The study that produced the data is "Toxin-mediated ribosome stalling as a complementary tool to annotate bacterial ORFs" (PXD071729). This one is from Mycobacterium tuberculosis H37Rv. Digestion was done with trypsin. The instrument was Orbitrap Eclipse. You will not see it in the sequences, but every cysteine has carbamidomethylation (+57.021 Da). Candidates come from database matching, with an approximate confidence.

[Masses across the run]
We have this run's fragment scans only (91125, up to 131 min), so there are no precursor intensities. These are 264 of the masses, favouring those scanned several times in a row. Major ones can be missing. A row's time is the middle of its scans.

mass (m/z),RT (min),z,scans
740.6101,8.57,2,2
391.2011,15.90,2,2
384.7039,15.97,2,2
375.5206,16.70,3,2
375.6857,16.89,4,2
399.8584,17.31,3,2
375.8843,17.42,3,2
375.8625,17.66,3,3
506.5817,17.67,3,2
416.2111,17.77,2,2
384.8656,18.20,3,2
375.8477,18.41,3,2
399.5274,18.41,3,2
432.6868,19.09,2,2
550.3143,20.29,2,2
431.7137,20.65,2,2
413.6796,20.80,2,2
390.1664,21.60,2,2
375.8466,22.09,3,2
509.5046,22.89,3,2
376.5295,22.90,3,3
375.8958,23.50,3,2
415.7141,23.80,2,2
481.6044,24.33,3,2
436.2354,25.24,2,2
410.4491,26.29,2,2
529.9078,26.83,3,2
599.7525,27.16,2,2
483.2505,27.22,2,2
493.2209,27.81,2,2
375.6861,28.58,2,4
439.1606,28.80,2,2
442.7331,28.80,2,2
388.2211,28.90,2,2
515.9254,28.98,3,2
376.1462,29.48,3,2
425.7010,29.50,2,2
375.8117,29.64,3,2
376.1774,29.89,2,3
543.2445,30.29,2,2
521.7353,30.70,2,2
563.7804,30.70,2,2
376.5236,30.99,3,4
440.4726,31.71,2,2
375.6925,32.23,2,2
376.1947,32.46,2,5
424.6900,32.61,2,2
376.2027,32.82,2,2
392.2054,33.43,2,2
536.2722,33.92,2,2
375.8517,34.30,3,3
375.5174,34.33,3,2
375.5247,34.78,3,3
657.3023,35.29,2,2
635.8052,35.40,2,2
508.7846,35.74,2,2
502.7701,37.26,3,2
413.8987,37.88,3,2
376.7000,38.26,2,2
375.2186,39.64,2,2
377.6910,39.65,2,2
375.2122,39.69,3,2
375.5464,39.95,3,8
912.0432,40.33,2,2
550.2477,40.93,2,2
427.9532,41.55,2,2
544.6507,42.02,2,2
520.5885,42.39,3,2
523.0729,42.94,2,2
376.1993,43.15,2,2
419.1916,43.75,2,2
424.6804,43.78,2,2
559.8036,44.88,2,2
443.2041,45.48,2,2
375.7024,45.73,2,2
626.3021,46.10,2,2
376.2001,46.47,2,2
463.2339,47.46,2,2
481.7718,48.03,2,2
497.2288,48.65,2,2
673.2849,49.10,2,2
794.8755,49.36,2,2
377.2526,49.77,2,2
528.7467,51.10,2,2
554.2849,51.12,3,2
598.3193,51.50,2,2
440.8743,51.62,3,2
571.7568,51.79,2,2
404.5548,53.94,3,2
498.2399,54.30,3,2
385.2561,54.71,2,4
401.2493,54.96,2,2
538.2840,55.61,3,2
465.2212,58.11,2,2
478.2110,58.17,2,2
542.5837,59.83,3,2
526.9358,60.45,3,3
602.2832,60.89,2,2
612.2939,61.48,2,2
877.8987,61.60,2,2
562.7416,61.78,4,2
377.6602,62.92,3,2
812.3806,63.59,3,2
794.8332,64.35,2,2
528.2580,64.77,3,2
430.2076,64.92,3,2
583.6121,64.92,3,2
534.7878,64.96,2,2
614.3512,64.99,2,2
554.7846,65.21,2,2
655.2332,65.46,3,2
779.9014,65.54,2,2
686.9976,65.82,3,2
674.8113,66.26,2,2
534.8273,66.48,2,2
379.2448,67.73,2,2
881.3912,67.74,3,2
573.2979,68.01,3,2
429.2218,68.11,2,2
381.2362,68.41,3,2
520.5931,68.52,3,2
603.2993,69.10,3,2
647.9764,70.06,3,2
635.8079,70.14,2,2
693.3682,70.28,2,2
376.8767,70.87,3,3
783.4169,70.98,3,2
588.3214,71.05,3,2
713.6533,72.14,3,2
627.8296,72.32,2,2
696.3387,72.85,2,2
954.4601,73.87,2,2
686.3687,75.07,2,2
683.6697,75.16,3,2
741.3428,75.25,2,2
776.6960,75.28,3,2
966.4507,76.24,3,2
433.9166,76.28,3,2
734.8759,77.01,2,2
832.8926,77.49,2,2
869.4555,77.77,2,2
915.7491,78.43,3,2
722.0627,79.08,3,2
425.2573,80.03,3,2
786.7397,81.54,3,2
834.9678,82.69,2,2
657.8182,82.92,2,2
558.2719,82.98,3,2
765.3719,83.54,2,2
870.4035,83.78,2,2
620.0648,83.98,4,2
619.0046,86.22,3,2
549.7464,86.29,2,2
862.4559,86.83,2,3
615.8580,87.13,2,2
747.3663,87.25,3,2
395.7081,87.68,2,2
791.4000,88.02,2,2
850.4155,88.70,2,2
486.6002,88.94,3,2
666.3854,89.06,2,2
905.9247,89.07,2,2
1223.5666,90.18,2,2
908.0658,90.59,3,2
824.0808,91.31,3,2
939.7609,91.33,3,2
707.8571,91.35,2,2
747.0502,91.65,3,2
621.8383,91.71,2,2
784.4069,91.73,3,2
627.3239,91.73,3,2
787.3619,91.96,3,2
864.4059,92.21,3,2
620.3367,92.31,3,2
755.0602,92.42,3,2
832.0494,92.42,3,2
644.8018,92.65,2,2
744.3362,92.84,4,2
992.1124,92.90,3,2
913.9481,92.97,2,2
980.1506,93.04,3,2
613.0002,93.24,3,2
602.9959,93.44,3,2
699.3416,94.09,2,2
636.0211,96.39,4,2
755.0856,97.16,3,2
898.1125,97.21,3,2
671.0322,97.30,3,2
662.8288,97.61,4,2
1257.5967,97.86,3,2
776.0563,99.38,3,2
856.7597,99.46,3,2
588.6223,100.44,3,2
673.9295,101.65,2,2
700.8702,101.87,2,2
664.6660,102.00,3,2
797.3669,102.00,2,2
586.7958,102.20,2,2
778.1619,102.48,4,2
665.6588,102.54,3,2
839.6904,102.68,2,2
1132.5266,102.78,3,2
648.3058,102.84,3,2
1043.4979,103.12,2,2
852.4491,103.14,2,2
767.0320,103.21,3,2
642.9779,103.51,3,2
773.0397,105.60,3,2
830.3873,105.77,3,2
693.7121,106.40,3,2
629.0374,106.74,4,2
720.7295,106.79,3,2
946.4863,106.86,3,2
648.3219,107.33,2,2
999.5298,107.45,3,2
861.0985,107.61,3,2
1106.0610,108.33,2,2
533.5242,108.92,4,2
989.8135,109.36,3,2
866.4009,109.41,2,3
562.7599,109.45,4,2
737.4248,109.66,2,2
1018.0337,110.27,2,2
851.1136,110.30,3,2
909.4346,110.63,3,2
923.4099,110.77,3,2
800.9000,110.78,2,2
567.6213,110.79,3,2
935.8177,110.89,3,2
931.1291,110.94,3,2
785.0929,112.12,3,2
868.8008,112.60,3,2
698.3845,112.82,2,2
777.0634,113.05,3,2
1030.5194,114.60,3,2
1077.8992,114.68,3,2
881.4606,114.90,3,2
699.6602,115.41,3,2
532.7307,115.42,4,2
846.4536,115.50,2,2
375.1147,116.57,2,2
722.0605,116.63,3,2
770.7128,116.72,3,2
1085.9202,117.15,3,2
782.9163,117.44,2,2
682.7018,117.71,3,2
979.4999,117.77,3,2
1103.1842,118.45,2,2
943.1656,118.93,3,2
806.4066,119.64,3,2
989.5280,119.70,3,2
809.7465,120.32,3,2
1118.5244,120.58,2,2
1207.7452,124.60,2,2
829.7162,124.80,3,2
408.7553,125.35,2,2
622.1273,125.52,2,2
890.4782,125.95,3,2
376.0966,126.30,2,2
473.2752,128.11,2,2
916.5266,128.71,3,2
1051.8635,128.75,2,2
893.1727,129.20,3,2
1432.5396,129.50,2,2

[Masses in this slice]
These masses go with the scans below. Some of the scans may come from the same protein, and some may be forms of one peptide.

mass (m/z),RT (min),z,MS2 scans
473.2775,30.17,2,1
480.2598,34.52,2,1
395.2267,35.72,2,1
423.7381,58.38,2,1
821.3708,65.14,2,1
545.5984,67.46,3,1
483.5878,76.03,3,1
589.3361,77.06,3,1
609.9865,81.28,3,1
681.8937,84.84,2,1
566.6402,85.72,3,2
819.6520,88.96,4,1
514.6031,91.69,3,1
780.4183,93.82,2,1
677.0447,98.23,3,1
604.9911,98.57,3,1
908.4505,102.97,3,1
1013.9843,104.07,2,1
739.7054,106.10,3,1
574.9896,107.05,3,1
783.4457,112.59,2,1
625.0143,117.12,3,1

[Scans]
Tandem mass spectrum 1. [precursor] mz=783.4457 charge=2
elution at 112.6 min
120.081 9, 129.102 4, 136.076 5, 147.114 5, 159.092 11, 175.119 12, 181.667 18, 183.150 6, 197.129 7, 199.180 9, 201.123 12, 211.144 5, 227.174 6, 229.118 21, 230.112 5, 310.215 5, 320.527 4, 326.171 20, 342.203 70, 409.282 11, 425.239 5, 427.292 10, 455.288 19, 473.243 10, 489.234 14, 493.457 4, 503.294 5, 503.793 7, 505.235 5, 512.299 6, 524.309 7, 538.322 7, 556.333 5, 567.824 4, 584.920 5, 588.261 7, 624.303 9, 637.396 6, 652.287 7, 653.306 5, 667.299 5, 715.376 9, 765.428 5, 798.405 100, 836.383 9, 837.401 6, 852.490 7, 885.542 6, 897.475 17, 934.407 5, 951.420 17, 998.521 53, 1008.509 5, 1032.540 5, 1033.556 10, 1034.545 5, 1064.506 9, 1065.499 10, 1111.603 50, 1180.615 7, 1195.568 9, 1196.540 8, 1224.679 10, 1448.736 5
Peptide call: LDLLLTVPLDYYK
Estimated confidence: very high
Marked peaks:
m/z 798.405: y6
m/z 342.203: b3
m/z 998.521: y8
m/z 1111.603: y9
m/z 229.118: b2
m/z 326.171: PLD internal
m/z 455.288: b4
m/z 897.475: y7
m/z 489.234: PLDY internal
m/z 201.123: a2
m/z 1224.679: y10
m/z 473.243: y3
m/z 427.292: a4
m/z 199.180: LL-CO internal
m/z 197.129: VP internal
m/z 588.261: y4
m/z 227.174: LL internal
m/z 183.150: PL-CO internal
m/z 136.076: immonium Y
m/z 425.239: VPLD internal
m/z 310.215: VPL internal
m/z 147.114: y1
m/z 211.144: PL internal
m/z 129.102: y1-H2O

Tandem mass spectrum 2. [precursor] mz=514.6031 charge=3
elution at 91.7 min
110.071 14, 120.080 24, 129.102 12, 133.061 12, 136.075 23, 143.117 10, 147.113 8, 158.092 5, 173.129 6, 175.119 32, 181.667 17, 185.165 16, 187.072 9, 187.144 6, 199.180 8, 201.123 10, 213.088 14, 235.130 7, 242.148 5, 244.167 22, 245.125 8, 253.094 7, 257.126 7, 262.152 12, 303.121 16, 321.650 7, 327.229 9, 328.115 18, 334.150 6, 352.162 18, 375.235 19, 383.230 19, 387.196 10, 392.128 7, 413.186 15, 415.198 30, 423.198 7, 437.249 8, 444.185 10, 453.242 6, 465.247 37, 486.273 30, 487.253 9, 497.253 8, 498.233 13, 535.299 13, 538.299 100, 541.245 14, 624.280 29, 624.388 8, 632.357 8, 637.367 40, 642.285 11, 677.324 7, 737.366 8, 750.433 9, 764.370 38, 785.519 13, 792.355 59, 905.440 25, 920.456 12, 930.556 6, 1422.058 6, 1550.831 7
Peptide call: HDVLPDDLVYLSR
Estimated confidence: very high
Marked peaks:
m/z 538.299: y4
m/z 792.355: b7
m/z 637.367: y5
m/z 465.247: b4
m/z 175.119: y1
m/z 905.440: b8
m/z 136.075: immonium Y
m/z 375.235: y3
m/z 352.162: b3
m/z 328.115: PDD internal
m/z 110.071: immonium H
m/z 213.088: PD internal
m/z 262.152: y2
m/z 201.123: LS internal
m/z 245.125: y2-NH3
m/z 437.249: a4
m/z 253.094: b2
m/z 677.324: b6
m/z 334.150: b3-H2O
m/z 173.129: LS-CO internal
m/z 158.092: y1-NH3

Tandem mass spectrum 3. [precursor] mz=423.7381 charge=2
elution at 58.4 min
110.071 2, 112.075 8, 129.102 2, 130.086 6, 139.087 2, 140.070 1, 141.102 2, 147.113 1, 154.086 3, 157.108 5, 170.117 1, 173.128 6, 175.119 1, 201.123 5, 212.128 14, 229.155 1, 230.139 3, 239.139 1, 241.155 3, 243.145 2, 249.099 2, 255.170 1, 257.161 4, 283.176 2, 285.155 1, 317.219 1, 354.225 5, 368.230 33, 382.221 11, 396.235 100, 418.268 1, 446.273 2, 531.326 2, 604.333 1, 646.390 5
Peptide call: DSLTAALR
Estimated confidence: high
Marked peaks:
m/z 157.108: y1-H2O
m/z 257.161: y5-H2O++
m/z 531.326: y5
m/z 175.119: y1

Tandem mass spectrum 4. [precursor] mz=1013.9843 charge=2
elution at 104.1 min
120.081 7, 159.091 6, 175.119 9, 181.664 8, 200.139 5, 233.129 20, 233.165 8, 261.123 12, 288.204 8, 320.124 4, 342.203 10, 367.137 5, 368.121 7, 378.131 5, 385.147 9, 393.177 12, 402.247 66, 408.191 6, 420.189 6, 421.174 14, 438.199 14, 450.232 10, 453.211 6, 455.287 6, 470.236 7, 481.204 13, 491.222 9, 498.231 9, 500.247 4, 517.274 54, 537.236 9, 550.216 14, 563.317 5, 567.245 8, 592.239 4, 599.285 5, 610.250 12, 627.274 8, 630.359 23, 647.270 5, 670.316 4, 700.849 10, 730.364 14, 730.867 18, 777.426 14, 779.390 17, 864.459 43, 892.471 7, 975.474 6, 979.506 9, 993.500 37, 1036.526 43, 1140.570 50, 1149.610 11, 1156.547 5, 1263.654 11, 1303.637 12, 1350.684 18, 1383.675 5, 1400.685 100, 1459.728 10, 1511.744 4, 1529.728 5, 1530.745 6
Peptide call: LFDDWSNLGSISELSTSR
Estimated confidence: high
Marked peaks:
m/z 1036.526: y10
m/z 1350.684: y13
m/z 779.390: y7
m/z 1149.610: y11
m/z 1263.654: y12
m/z 450.232: y4
m/z 175.119: y1
m/z 979.506: y9
m/z 233.165: a2
m/z 120.081: immonium F
m/z 892.471: y8
m/z 159.091: immonium W
m/z 563.317: y5

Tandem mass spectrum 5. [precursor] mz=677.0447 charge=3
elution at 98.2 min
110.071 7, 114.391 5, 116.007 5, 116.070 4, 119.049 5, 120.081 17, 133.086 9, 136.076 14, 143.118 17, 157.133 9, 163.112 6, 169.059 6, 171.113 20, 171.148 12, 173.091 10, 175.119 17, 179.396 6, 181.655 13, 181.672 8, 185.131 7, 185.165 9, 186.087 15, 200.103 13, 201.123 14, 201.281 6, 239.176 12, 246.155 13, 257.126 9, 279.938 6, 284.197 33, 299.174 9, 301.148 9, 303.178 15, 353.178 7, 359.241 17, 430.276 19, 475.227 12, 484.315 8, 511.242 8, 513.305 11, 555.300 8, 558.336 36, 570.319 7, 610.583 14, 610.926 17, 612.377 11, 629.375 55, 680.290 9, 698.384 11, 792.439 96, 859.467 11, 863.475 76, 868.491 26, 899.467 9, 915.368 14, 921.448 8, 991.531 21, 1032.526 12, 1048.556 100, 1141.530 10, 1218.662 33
Peptide call: VAIVTGAAQGIGQAYAQALAR
Estimated confidence: very high
Marked peaks:
m/z 1048.556: y10
m/z 792.439: y7
m/z 863.475: y8
m/z 629.375: y6
m/z 558.336: y5
m/z 284.197: b3
m/z 1218.662: y12
m/z 868.491: b10
m/z 991.531: y9
m/z 171.113: b2
m/z 430.276: y4
m/z 143.118: a2
m/z 175.119: y1
m/z 359.241: y3
m/z 186.087: QG internal
m/z 201.123: VT internal
m/z 136.076: immonium Y
m/z 246.155: y2
m/z 200.103: AQ internal
m/z 612.377: b7
m/z 157.133: AI-CO internal
m/z 299.174: QGI internal
m/z 257.126: AQG internal
m/z 484.315: b5
m/z 185.131: AI internal

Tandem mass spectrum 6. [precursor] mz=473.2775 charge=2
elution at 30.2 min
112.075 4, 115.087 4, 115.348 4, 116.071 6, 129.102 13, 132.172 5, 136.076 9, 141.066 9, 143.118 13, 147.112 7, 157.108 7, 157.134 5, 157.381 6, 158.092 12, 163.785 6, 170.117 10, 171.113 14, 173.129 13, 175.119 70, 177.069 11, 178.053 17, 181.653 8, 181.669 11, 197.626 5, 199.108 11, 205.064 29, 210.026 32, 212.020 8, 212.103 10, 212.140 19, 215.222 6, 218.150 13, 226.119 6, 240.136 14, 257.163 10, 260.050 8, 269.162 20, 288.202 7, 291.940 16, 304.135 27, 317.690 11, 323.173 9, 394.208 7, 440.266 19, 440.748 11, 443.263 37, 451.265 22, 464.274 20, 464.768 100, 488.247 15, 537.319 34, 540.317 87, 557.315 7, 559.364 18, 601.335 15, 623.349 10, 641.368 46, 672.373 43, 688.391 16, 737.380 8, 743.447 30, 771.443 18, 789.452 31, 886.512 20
Peptide call: RTETIAVR
Estimated confidence: very high
Marked peaks:
m/z 464.768: precursor-NH3++
m/z 175.119: y1
m/z 672.373: b6
m/z 789.452: y7
m/z 743.447: a7
m/z 464.274: precursor-H2O++
m/z 771.443: b7
m/z 559.364: y5
m/z 688.391: y6
m/z 488.247: b4
m/z 601.335: b5
m/z 158.092: y1-NH3
m/z 257.163: y2-NH3
m/z 157.108: y1-H2O
Likely interfering peptide: M[+15.9949]GVTPPQAK (2+), giving y1 147.112, b2 205.064, y2 218.150, b3 304.135, y4 443.263, y5 540.317, y6 641.368

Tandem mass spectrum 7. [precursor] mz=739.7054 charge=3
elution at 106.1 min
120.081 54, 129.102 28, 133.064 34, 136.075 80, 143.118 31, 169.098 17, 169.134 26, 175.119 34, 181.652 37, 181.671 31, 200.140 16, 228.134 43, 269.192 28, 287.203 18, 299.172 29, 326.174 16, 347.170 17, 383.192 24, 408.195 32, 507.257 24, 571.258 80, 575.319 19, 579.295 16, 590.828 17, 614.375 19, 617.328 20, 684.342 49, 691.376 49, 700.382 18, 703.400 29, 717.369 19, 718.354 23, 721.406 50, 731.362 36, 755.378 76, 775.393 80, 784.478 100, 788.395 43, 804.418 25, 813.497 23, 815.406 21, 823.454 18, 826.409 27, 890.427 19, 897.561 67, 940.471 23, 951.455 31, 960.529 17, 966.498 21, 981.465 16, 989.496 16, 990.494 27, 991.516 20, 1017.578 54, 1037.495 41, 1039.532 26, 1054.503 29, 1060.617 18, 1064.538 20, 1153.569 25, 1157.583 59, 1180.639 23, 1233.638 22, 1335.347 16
Peptide call: AVGAFGGIDYLVNNAAIYGGM[+15.9949]K
Estimated confidence: very high
Marked peaks:
m/z 136.075: immonium Y
m/z 571.258: y5
m/z 755.378: y7
m/z 120.081: immonium F
m/z 684.342: y6
m/z 691.376: y7-CH4SO
m/z 788.395: b9
m/z 228.134: b3
m/z 408.195: y4
m/z 143.118: a2
m/z 951.455: b10
m/z 299.172: b4
m/z 1054.503: y10
m/z 129.102: y1-H2O
m/z 826.409: y8
m/z 1153.569: y11
m/z 507.257: y5-CH4SO
m/z 940.471: y9
m/z 1064.538: b11
m/z 200.140: a3

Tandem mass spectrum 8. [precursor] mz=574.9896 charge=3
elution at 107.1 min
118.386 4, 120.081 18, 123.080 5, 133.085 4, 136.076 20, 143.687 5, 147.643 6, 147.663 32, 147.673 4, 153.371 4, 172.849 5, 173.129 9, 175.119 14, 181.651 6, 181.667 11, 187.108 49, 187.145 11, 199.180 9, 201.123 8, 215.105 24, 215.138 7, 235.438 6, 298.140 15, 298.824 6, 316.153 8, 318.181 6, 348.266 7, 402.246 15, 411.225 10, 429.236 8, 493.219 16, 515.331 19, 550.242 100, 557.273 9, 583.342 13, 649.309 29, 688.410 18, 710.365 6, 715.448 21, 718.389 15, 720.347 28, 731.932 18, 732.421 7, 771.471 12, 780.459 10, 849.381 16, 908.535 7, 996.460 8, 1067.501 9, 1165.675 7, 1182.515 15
Peptide call: YPSPISVAHAIDLLAR
Estimated confidence: high
Marked peaks:
m/z 136.076: immonium Y
m/z 688.410: y13++
m/z 731.932: y14++
m/z 175.119: y1
m/z 583.342: y11++
m/z 771.471: y7
m/z 780.459: y15++
m/z 1165.675: y11
m/z 908.535: y8
Likely interfering peptide: DVTIIDAFEAVGACSR (3+), giving b2 215.105, b3 316.153, b4 429.236, y4 493.219, y5 550.242, y6 649.309, y7 720.347, y9 996.460, y10 1067.501

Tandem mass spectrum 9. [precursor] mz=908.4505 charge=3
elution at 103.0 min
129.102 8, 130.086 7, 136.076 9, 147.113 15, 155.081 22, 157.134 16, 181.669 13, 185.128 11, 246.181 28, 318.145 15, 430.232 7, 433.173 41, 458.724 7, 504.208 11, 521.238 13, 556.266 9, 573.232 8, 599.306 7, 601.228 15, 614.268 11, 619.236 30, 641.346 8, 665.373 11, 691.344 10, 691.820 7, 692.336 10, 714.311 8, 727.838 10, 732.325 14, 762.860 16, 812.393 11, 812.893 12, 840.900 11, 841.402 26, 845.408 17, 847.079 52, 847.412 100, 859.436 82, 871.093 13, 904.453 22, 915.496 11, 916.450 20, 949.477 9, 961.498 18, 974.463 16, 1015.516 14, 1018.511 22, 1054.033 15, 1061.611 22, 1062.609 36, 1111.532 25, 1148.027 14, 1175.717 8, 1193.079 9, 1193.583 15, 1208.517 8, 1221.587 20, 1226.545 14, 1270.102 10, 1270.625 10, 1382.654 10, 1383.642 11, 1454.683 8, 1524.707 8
Peptide call: IAPGYDADLLAVAAGVDHDPAGLCDVK
Estimated confidence: very high
Marked peaks:
m/z 847.412: y25+++ M+1
m/z 859.436: y8
m/z 847.079: y25+++
m/z 433.173: PGYD internal
m/z 619.236: PGYDAD internal
m/z 246.181: y2
m/z 1111.532: y10
m/z 155.081: PG internal
m/z 1018.511: y20++
m/z 904.453: y18++
m/z 916.450: b9
m/z 1221.587: y24++
m/z 762.860: y15++
m/z 974.463: y9
m/z 157.134: a2
m/z 1193.583: y23++ M+1
m/z 147.113: y1
m/z 318.145: PGY internal
m/z 1054.033: y21++
m/z 1226.545: y11
m/z 521.238: y4
m/z 812.893: y16++ M+1
m/z 504.208: y4-NH3
m/z 185.128: b2
m/z 812.393: y16++
m/z 1382.654: y13
m/z 1270.102: y25++
m/z 691.344: y6
m/z 1193.079: y23++
m/z 136.076: immonium Y
m/z 556.266: y10++
m/z 1524.707: y15
m/z 129.102: y1-H2O
m/z 691.820: y13++
m/z 130.086: y1-NH3

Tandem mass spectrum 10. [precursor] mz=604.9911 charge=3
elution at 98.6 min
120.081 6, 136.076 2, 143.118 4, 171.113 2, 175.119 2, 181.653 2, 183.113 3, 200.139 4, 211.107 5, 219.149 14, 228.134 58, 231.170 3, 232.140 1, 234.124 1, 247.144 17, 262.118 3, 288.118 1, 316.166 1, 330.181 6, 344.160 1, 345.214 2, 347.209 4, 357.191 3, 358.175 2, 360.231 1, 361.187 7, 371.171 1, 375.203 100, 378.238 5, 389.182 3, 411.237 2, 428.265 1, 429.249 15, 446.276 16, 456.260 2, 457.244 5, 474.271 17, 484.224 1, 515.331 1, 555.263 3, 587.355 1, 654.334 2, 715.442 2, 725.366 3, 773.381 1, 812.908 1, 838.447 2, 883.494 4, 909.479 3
Peptide call: QVTDAYLLALAVAHDGR
Estimated confidence: very high
Marked peaks:
m/z 228.134: b2
m/z 211.107: b2-NH3
m/z 200.139: a2
m/z 725.366: y7
m/z 555.263: y5
m/z 909.479: y9
m/z 136.076: immonium Y
m/z 654.334: y6
m/z 175.119: y1
m/z 838.447: y8
m/z 232.140: y2
m/z 773.381: b7-H2O
m/z 288.118: TDA internal
m/z 484.224: y4

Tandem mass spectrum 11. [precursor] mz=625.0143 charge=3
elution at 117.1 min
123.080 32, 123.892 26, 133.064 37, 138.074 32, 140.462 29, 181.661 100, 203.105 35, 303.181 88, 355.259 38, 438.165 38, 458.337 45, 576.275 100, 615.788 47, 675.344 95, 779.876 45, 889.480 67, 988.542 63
Peptide call: TTVLLDEIVTLVGTDQR
Estimated confidence: high
Marked peaks:
m/z 576.275: y5
m/z 675.344: y6
m/z 303.181: y2
m/z 889.480: y8
m/z 988.542: y9
m/z 203.105: b2

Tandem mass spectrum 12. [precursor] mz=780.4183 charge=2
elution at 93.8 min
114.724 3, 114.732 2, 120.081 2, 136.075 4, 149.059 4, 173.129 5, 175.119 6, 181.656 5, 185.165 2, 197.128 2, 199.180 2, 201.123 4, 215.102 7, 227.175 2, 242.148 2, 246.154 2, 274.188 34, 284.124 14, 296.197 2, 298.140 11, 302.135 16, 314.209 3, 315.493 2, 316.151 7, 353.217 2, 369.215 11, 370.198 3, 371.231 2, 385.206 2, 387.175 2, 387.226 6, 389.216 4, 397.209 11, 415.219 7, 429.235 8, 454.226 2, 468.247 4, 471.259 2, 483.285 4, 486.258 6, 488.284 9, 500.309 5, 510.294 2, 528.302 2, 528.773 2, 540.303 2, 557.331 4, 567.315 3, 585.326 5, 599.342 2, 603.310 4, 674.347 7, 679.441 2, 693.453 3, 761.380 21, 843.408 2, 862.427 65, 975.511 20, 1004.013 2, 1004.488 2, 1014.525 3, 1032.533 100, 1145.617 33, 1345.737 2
Peptide call: VDSLLGITSADVDVR
Estimated confidence: very high
Marked peaks:
m/z 1032.533: y10
m/z 862.427: y8
m/z 274.188: y2
m/z 1145.617: y11
m/z 761.380: y7
m/z 975.511: y9
m/z 302.135: b3
m/z 284.124: b3-H2O
m/z 397.209: b4-H2O
m/z 298.140: DSL-H2O internal
m/z 488.284: y4
m/z 429.235: DSLL internal
m/z 674.347: y6
m/z 215.102: b2
m/z 316.151: DSL internal
m/z 415.219: b4
m/z 387.226: a4
m/z 175.119: y1
m/z 585.326: b6
m/z 173.129: SL-CO internal
m/z 500.309: a5
m/z 603.310: y5
m/z 201.123: SL internal
m/z 557.331: a6
m/z 389.216: y3
m/z 567.315: b6-H2O
m/z 314.209: SLL internal
m/z 1014.525: y10-H2O
m/z 227.175: LL internal
m/z 199.180: LL-CO internal
m/z 510.294: b5-H2O
m/z 1345.737: y13
m/z 296.197: SLL-H2O internal
m/z 528.302: b5
m/z 371.231: SLLG internal
m/z 471.259: y4-NH3

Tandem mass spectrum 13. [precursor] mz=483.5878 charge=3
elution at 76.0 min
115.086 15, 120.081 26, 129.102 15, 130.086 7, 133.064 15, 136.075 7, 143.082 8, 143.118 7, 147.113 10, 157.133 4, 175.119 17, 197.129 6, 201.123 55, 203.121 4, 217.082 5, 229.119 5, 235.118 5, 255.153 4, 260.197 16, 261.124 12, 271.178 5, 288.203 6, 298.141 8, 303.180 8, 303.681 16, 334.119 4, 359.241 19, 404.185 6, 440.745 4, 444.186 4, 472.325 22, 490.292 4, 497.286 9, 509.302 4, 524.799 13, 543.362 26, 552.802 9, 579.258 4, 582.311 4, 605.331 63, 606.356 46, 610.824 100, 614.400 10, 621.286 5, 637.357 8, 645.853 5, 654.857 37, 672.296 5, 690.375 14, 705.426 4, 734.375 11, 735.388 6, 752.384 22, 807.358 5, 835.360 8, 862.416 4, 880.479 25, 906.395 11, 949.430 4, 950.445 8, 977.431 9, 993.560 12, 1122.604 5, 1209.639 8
Peptide call: DLGDRDYAALALR
Estimated confidence: very high
Marked peaks:
m/z 610.824: y11++
m/z 201.123: a2
m/z 543.362: y5
m/z 472.325: y4
m/z 359.241: y3
m/z 175.119: y1
m/z 524.799: y9++
m/z 906.395: b8
m/z 614.400: y6
m/z 977.431: b9
m/z 835.360: b7
m/z 136.075: immonium Y
m/z 288.203: y2
m/z 229.119: b2
m/z 672.296: b6
m/z 271.178: y2-NH3
m/z 582.311: y10++
m/z 444.186: GDRD internal
Likely interfering peptide: AAVSEIKDFTEIK (3+), giving b2 143.082, y1 147.113, y2 260.197, y4 490.292, y5 637.357, y6 752.384, y7 880.479, y8 993.560, y9 1122.604, y10 1209.639

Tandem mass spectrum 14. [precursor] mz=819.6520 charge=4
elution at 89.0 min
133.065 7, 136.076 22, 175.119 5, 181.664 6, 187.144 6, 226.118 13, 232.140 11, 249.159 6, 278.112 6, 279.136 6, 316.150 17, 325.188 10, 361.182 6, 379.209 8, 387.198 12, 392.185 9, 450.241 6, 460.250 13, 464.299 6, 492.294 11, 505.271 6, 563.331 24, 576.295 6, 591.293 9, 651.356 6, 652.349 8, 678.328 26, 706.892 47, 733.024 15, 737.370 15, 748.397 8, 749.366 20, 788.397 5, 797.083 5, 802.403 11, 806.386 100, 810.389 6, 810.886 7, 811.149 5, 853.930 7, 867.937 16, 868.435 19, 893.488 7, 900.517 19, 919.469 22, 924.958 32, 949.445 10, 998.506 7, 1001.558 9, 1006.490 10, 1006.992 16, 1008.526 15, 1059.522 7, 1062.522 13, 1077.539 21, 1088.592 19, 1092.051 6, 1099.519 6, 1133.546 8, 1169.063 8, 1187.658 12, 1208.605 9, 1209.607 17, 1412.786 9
Peptide call: LGAHLAPGTTVM[+15.9949]HEGFVNYNAGTLGASMVEGR via the M+2 peak
Estimated confidence: high
Marked peaks:
m/z 806.386: y8
m/z 924.958: b18++
m/z 678.328: y6
m/z 563.331: b6
m/z 136.076: immonium Y
m/z 919.469: y9
m/z 1077.539: y11
m/z 749.366: y7
m/z 868.435: b17++ M+1
m/z 1006.992: b19++ M+1
m/z 867.937: b17++
m/z 733.024: b21+++
m/z 226.118: APG internal
m/z 460.250: y4
m/z 492.294: b5
m/z 232.140: y2
m/z 1006.490: b19++
m/z 591.293: y5
m/z 1169.063: b23-H2O++
m/z 379.209: b4
m/z 1059.522: y11-H2O
m/z 361.182: y3
m/z 464.299: a5
m/z 278.112: NY internal
m/z 175.119: y1

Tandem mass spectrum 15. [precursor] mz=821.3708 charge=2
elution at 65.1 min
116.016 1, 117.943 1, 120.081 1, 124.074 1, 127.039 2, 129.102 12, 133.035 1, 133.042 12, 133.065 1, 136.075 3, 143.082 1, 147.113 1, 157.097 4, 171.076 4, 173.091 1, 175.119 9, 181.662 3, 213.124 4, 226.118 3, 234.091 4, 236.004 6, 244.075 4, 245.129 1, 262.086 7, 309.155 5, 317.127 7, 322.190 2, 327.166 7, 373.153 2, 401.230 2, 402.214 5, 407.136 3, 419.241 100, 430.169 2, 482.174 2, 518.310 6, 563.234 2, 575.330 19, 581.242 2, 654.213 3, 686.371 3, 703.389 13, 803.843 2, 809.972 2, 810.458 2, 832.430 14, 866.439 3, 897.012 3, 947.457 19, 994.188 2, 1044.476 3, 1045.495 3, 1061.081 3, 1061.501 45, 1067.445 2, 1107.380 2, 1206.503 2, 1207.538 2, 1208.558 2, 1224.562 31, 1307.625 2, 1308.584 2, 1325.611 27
Peptide call: GVCTYNDEQGVPFR
Estimated confidence: very high
Marked peaks:
m/z 419.241: y3
m/z 1061.501: y9
m/z 1224.562: y10
m/z 1325.611: y11
m/z 575.330: y5
m/z 947.457: y8
m/z 832.430: y7
m/z 703.389: y6
m/z 133.042: immonium C(cam)
m/z 129.102: a2
m/z 175.119: y1
m/z 317.127: b3
m/z 262.086: CT internal
m/z 518.310: y4
m/z 402.214: y3-NH3
m/z 234.091: CT-CO internal
m/z 244.075: CT-H2O internal
m/z 157.097: b2
m/z 1044.476: y9-NH3
m/z 136.075: immonium Y
m/z 322.190: y2
m/z 401.230: y3-H2O
m/z 1207.538: y10-NH3
m/z 581.242: b5
m/z 1308.584: y11-NH3
m/z 120.081: immonium F
m/z 245.129: PF internal

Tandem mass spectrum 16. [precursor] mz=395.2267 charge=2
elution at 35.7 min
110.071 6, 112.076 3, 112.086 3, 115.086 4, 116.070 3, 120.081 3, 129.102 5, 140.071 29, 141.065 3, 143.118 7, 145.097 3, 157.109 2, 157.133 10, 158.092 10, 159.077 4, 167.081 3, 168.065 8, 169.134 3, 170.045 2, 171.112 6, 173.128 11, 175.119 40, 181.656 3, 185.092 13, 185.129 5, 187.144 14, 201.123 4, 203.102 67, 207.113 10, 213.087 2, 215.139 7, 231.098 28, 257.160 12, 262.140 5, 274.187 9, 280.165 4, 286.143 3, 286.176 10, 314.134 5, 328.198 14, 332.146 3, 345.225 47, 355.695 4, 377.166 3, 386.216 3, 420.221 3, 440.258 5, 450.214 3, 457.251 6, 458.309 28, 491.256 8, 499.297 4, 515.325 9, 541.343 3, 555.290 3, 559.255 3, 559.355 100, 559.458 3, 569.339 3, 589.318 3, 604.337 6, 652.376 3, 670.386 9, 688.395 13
Compared with scan 6, the neutral mass is about 156.10 Da lighter. Recurring here: scan 6's y1, y5 and y6. Shifted by that mass: scan 6's b4 to 332.146 (b3 here).
Peptide call: TETIAVR
Estimated confidence: very high
Marked peaks:
m/z 559.355: y5
m/z 203.102: a2
m/z 345.225: y3
m/z 175.119: y1
m/z 458.309: y4
m/z 231.098: b2
m/z 187.144: TI-CO internal
m/z 328.198: y3-NH3
m/z 688.395: y6
m/z 257.160: y2-NH3
m/z 158.092: y1-NH3
m/z 157.133: IA-CO internal
m/z 286.176: TIA internal
m/z 670.386: y6-H2O
m/z 274.187: y2
m/z 215.139: TI internal
m/z 143.118: AV-CO internal
m/z 171.112: AV internal
m/z 314.134: b3-H2O
m/z 185.129: IA internal
m/z 541.343: y5-H2O
m/z 332.146: b3
m/z 112.086: immonium R-NH3
m/z 213.087: b2-H2O
m/z 157.109: y1-H2O

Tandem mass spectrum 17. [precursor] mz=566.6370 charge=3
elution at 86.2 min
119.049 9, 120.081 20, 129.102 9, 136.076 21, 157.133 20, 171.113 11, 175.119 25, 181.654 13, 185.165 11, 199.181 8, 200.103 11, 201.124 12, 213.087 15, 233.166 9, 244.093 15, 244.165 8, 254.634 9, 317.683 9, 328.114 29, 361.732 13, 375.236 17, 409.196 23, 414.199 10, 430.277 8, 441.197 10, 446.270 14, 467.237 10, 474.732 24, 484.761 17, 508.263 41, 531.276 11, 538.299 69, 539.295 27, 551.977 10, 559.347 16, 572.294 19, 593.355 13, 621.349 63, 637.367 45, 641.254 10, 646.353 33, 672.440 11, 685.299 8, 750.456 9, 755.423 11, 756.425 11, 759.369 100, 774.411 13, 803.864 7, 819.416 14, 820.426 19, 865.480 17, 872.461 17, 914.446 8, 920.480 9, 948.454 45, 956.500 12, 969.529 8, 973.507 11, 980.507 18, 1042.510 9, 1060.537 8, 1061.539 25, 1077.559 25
Relative to scan 2, the neutral mass is about 156.10 Da heavier. Recurring here: that scan's y1, y3, y4 and y5. Shifted by that mass: scan 2's b2 to 409.196 (b3 here), b3 to 508.263 (b4 here), b4 to 621.349 (b5 here), b7 to 948.454 (b8 here), b8 to 1061.539 (b9 here).
Peptide call: RHDVLPDDLVYLSR
Estimated confidence: very high
Marked peaks:
m/z 538.299: y4
m/z 621.349: b5
m/z 948.454: b8
m/z 637.367: y5
m/z 508.263: b4
m/z 328.114: PDD internal
m/z 1077.559: y9
m/z 1061.539: b9
m/z 175.119: y1
m/z 474.732: b8++
m/z 409.196: b3
m/z 136.076: immonium Y
m/z 572.294: b10-NH3++
m/z 980.507: y8
m/z 375.236: y3
m/z 865.480: y7
m/z 213.087: PD internal
m/z 593.355: a5
m/z 201.124: LS internal
m/z 531.276: b9++
m/z 441.197: LPDD internal
m/z 750.456: y6
m/z 254.634: b4++
m/z 1060.537: y9-NH3
Likely interfering peptide: DQLGIISGAAQSEALAR (3+), giving b2 244.093, b4 414.199, y4 430.277, y6 646.353, y7 774.411, y10 973.507

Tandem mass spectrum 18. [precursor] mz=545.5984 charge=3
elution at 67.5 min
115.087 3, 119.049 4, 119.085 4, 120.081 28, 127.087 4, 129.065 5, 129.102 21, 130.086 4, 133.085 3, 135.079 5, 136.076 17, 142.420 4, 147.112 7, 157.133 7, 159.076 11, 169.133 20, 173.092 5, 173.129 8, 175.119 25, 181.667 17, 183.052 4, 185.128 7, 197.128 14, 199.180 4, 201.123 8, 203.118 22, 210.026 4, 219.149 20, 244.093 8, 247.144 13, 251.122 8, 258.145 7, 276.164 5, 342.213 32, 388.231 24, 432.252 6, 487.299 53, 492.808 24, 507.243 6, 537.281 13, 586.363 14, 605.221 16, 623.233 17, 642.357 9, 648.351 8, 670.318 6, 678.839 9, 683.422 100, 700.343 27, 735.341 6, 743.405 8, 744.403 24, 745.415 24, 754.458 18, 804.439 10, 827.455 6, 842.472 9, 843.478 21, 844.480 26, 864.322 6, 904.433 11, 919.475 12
Peptide call: FMSVNHDGVLVCTR
Estimated confidence: high
Marked peaks:
m/z 120.081: immonium F
m/z 175.119: y1
m/z 919.475: y8
m/z 804.439: y7
m/z 678.839: y12++
m/z 648.351: y5
m/z 251.122: a2
m/z 276.164: y2
Likely interfering peptide: QEYDSMQAPVVGGVR (3+), giving y4 388.231, y5 487.299, y6 586.363, b5 623.233, y7 683.422, y8 754.458

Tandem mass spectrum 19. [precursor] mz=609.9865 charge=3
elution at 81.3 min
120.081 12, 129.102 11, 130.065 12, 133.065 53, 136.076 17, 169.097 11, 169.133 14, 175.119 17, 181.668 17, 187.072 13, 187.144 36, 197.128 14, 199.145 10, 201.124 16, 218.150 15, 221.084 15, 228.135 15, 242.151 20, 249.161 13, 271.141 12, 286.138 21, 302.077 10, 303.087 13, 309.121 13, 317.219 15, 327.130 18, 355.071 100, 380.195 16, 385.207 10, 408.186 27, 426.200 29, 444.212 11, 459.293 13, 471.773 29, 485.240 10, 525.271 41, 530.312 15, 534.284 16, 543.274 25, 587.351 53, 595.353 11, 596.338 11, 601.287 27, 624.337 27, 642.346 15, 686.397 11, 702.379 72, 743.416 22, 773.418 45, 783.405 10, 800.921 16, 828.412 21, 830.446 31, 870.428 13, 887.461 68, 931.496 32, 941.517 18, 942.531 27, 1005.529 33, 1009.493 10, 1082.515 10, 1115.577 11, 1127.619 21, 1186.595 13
Peptide call: EGASVVVADINADGAAAVAK
Estimated confidence: very high
Marked peaks:
m/z 702.379: y8
m/z 887.461: y10
m/z 587.351: y7
m/z 773.418: y9
m/z 525.271: b6-H2O
m/z 426.200: b5-H2O
m/z 624.337: b7-H2O
m/z 543.274: b6
m/z 828.412: b9
m/z 286.138: VAD internal
m/z 327.130: b4-H2O
m/z 201.124: y2-NH3
m/z 218.150: y2
m/z 642.346: b7
m/z 317.219: y3
m/z 870.428: y10-NH3
m/z 1186.595: y13
m/z 459.293: y5
m/z 187.072: b2
m/z 271.141: GAAA internal
m/z 129.102: y1-H2O
m/z 444.212: b5
m/z 1115.577: y12
m/z 385.207: VVAD internal
Likely interfering peptide: AAVLASGMPVTSGGVQLNR (3+), giving y1 175.119, b3 242.151, y6 686.397, y7 743.416, y8 830.446, y9 931.496, y11 1127.619

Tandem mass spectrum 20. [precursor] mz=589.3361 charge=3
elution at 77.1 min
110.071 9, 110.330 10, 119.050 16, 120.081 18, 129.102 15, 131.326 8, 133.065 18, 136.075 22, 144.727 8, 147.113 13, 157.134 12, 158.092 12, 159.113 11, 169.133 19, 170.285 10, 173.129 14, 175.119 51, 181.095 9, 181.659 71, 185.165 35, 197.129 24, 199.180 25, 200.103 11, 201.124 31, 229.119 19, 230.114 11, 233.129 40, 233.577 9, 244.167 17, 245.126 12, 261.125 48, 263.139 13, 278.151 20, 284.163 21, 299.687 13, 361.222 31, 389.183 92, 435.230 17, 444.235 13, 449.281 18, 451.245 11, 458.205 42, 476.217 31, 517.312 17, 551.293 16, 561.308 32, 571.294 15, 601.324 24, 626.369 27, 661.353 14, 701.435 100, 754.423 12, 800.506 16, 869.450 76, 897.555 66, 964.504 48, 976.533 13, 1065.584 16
Peptide call: IRDLGAQDPVLAQTLR
Estimated confidence: high
Marked peaks:
m/z 701.435: y6
m/z 869.450: b8
m/z 897.555: y8
m/z 175.119: y1
m/z 626.369: b6
m/z 449.281: y8++
m/z 517.312: y4
m/z 435.230: b8++
m/z 800.506: y7
m/z 1065.584: b10
m/z 754.423: b7
m/z 158.092: y1-NH3

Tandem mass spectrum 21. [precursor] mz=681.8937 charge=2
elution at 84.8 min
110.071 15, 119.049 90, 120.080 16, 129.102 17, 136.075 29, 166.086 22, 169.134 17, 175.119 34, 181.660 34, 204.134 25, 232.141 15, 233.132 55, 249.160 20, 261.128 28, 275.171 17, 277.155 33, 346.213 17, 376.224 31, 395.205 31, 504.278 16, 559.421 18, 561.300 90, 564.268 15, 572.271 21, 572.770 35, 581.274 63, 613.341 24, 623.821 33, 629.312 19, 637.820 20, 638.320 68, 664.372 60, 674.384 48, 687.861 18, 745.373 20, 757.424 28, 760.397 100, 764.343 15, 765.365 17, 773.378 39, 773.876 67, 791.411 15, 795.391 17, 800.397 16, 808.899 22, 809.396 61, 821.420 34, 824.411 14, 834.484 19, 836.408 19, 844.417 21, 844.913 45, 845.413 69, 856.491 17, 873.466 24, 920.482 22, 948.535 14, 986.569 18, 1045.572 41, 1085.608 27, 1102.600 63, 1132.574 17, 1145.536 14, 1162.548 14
Peptide call: IYVLLPQTTTGR via the M+1 peak
Estimated confidence: moderate
Marked peaks:
m/z 760.397: y7
m/z 175.119: y1
m/z 277.155: b2
m/z 376.224: b3
m/z 136.075: immonium Y
m/z 249.160: a2
m/z 986.569: y9
m/z 232.141: y2

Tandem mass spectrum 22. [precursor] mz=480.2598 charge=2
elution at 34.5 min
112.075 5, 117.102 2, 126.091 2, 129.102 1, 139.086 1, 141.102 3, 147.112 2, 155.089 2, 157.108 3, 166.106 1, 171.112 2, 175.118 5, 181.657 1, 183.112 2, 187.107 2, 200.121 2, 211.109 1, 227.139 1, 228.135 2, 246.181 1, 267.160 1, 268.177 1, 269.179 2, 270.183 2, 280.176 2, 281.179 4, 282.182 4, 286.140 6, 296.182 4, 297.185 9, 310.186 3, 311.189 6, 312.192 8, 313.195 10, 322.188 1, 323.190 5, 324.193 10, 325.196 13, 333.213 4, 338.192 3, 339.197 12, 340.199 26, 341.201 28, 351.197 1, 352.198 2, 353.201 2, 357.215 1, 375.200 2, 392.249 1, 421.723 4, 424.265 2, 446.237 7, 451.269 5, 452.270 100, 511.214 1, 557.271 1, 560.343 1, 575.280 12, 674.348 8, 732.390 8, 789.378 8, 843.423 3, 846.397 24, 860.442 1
Peptide call: VQGDNISVK
Estimated confidence: high
Marked peaks:
m/z 732.390: y7
m/z 421.723: y8-H2O++
m/z 333.213: y3
m/z 338.192: y6++
m/z 843.423: y8-NH3
m/z 147.112: y1
m/z 228.135: b2
m/z 246.181: y2
m/z 211.109: b2-NH3
m/z 129.102: y1-H2O
m/z 560.343: y5
m/z 860.442: y8
Likely interfering peptide: IGDVEAAER (2+), giving b2 171.112, y1 175.118, b3 286.140, y3 375.200, y4 446.237, y5 575.280, y6 674.348, y7 789.378, y8 846.397

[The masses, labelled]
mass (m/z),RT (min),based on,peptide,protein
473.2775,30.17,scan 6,RTETIAVR,dapD
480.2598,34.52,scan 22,VQGDNISVK,lppX
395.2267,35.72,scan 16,TETIAVR,dapD
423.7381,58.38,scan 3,DSLTAALR,Rv2282c
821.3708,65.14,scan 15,GVCTYNDEQGVPFR,lppX
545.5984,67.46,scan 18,FMSVNHDGVLVCTR,Rv0769
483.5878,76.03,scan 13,DLGDRDYAALALR,Conserved protein (O53619)
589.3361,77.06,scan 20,IRDLGAQDPVLAQTLR,Conserved protein (O50442)
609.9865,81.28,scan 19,EGASVVVADINADGAAAVAK,Rv0769
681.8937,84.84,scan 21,IYVLLPQTTTGR via the M+1 peak (uncertain),"Conserved protein (O50442), if the peptide is right"
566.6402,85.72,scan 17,RHDVLPDDLVYLSR,Conserved protein (O53619)
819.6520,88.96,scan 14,LGAHLAPGTTVM[+15.9949]HEGFVNYNAGTLGASMVEGR via the M+2 peak,dapD
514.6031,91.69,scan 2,HDVLPDDLVYLSR,Conserved protein (O53619)
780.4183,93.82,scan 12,VDSLLGITSADVDVR,lppX
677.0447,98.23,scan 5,VAIVTGAAQGIGQAYAQALAR,Rv0769
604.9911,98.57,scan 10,QVTDAYLLALAVAHDGR,vapC44
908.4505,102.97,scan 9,IAPGYDADLLAVAAGVDHDPAGLCDVK,Conserved protein (O53619)
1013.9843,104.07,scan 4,LFDDWSNLGSISELSTSR,lppX
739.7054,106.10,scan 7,AVGAFGGIDYLVNNAAIYGGM[+15.9949]K,Rv0769
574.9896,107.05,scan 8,YPSPISVAHAIDLLAR,vapC44
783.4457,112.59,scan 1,LDLLLTVPLDYYK,Rv0769
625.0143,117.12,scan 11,TTVLLDEIVTLVGTDQR,Conserved protein (O50442)

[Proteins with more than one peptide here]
- Scans 1, 5, 7, 18 and 19: 5 peptides of Uncharacterized oxidoreductase Rv0769 (Rv0769, P9WGQ9). These scans cover residues 6-46, 75-109 and 111-124 of its 248 residues.
- Scans 2, 9, 13 and 17: 4 peptides of Conserved protein (Rv0074, O53619). These scans cover residues 117-129, 321-334 and 363-389 of its 411 residues.
- Scans 4, 12, 15 and 22: 4 peptides of Putative phthiocerol dimycocerosate transporter LppX (lppX, P9WK65). These scans cover residues 77-91 and 99-139 of its 233 residues.
- Scans 6, 14 and 16: 3 peptides of 2,3,4,5-tetrahydropyridine-2,6-dicarboxylate N-succinyltransferase (dapD, P9WP21). These scans cover residues 62-69 and 170-201 of its 317 residues.
- Scans 8 and 10: 2 peptides of Ribonuclease VapC44 (vapC44, P9WF53). These scans cover residues 55-70 and 102-118 of its 142 residues.
- Scans 11 and 20: 2 peptides of Conserved protein (Rv1186c, O50442). These scans cover residues 443-459 and 465-480 of its 538 residues. Scan 21 may belong here too.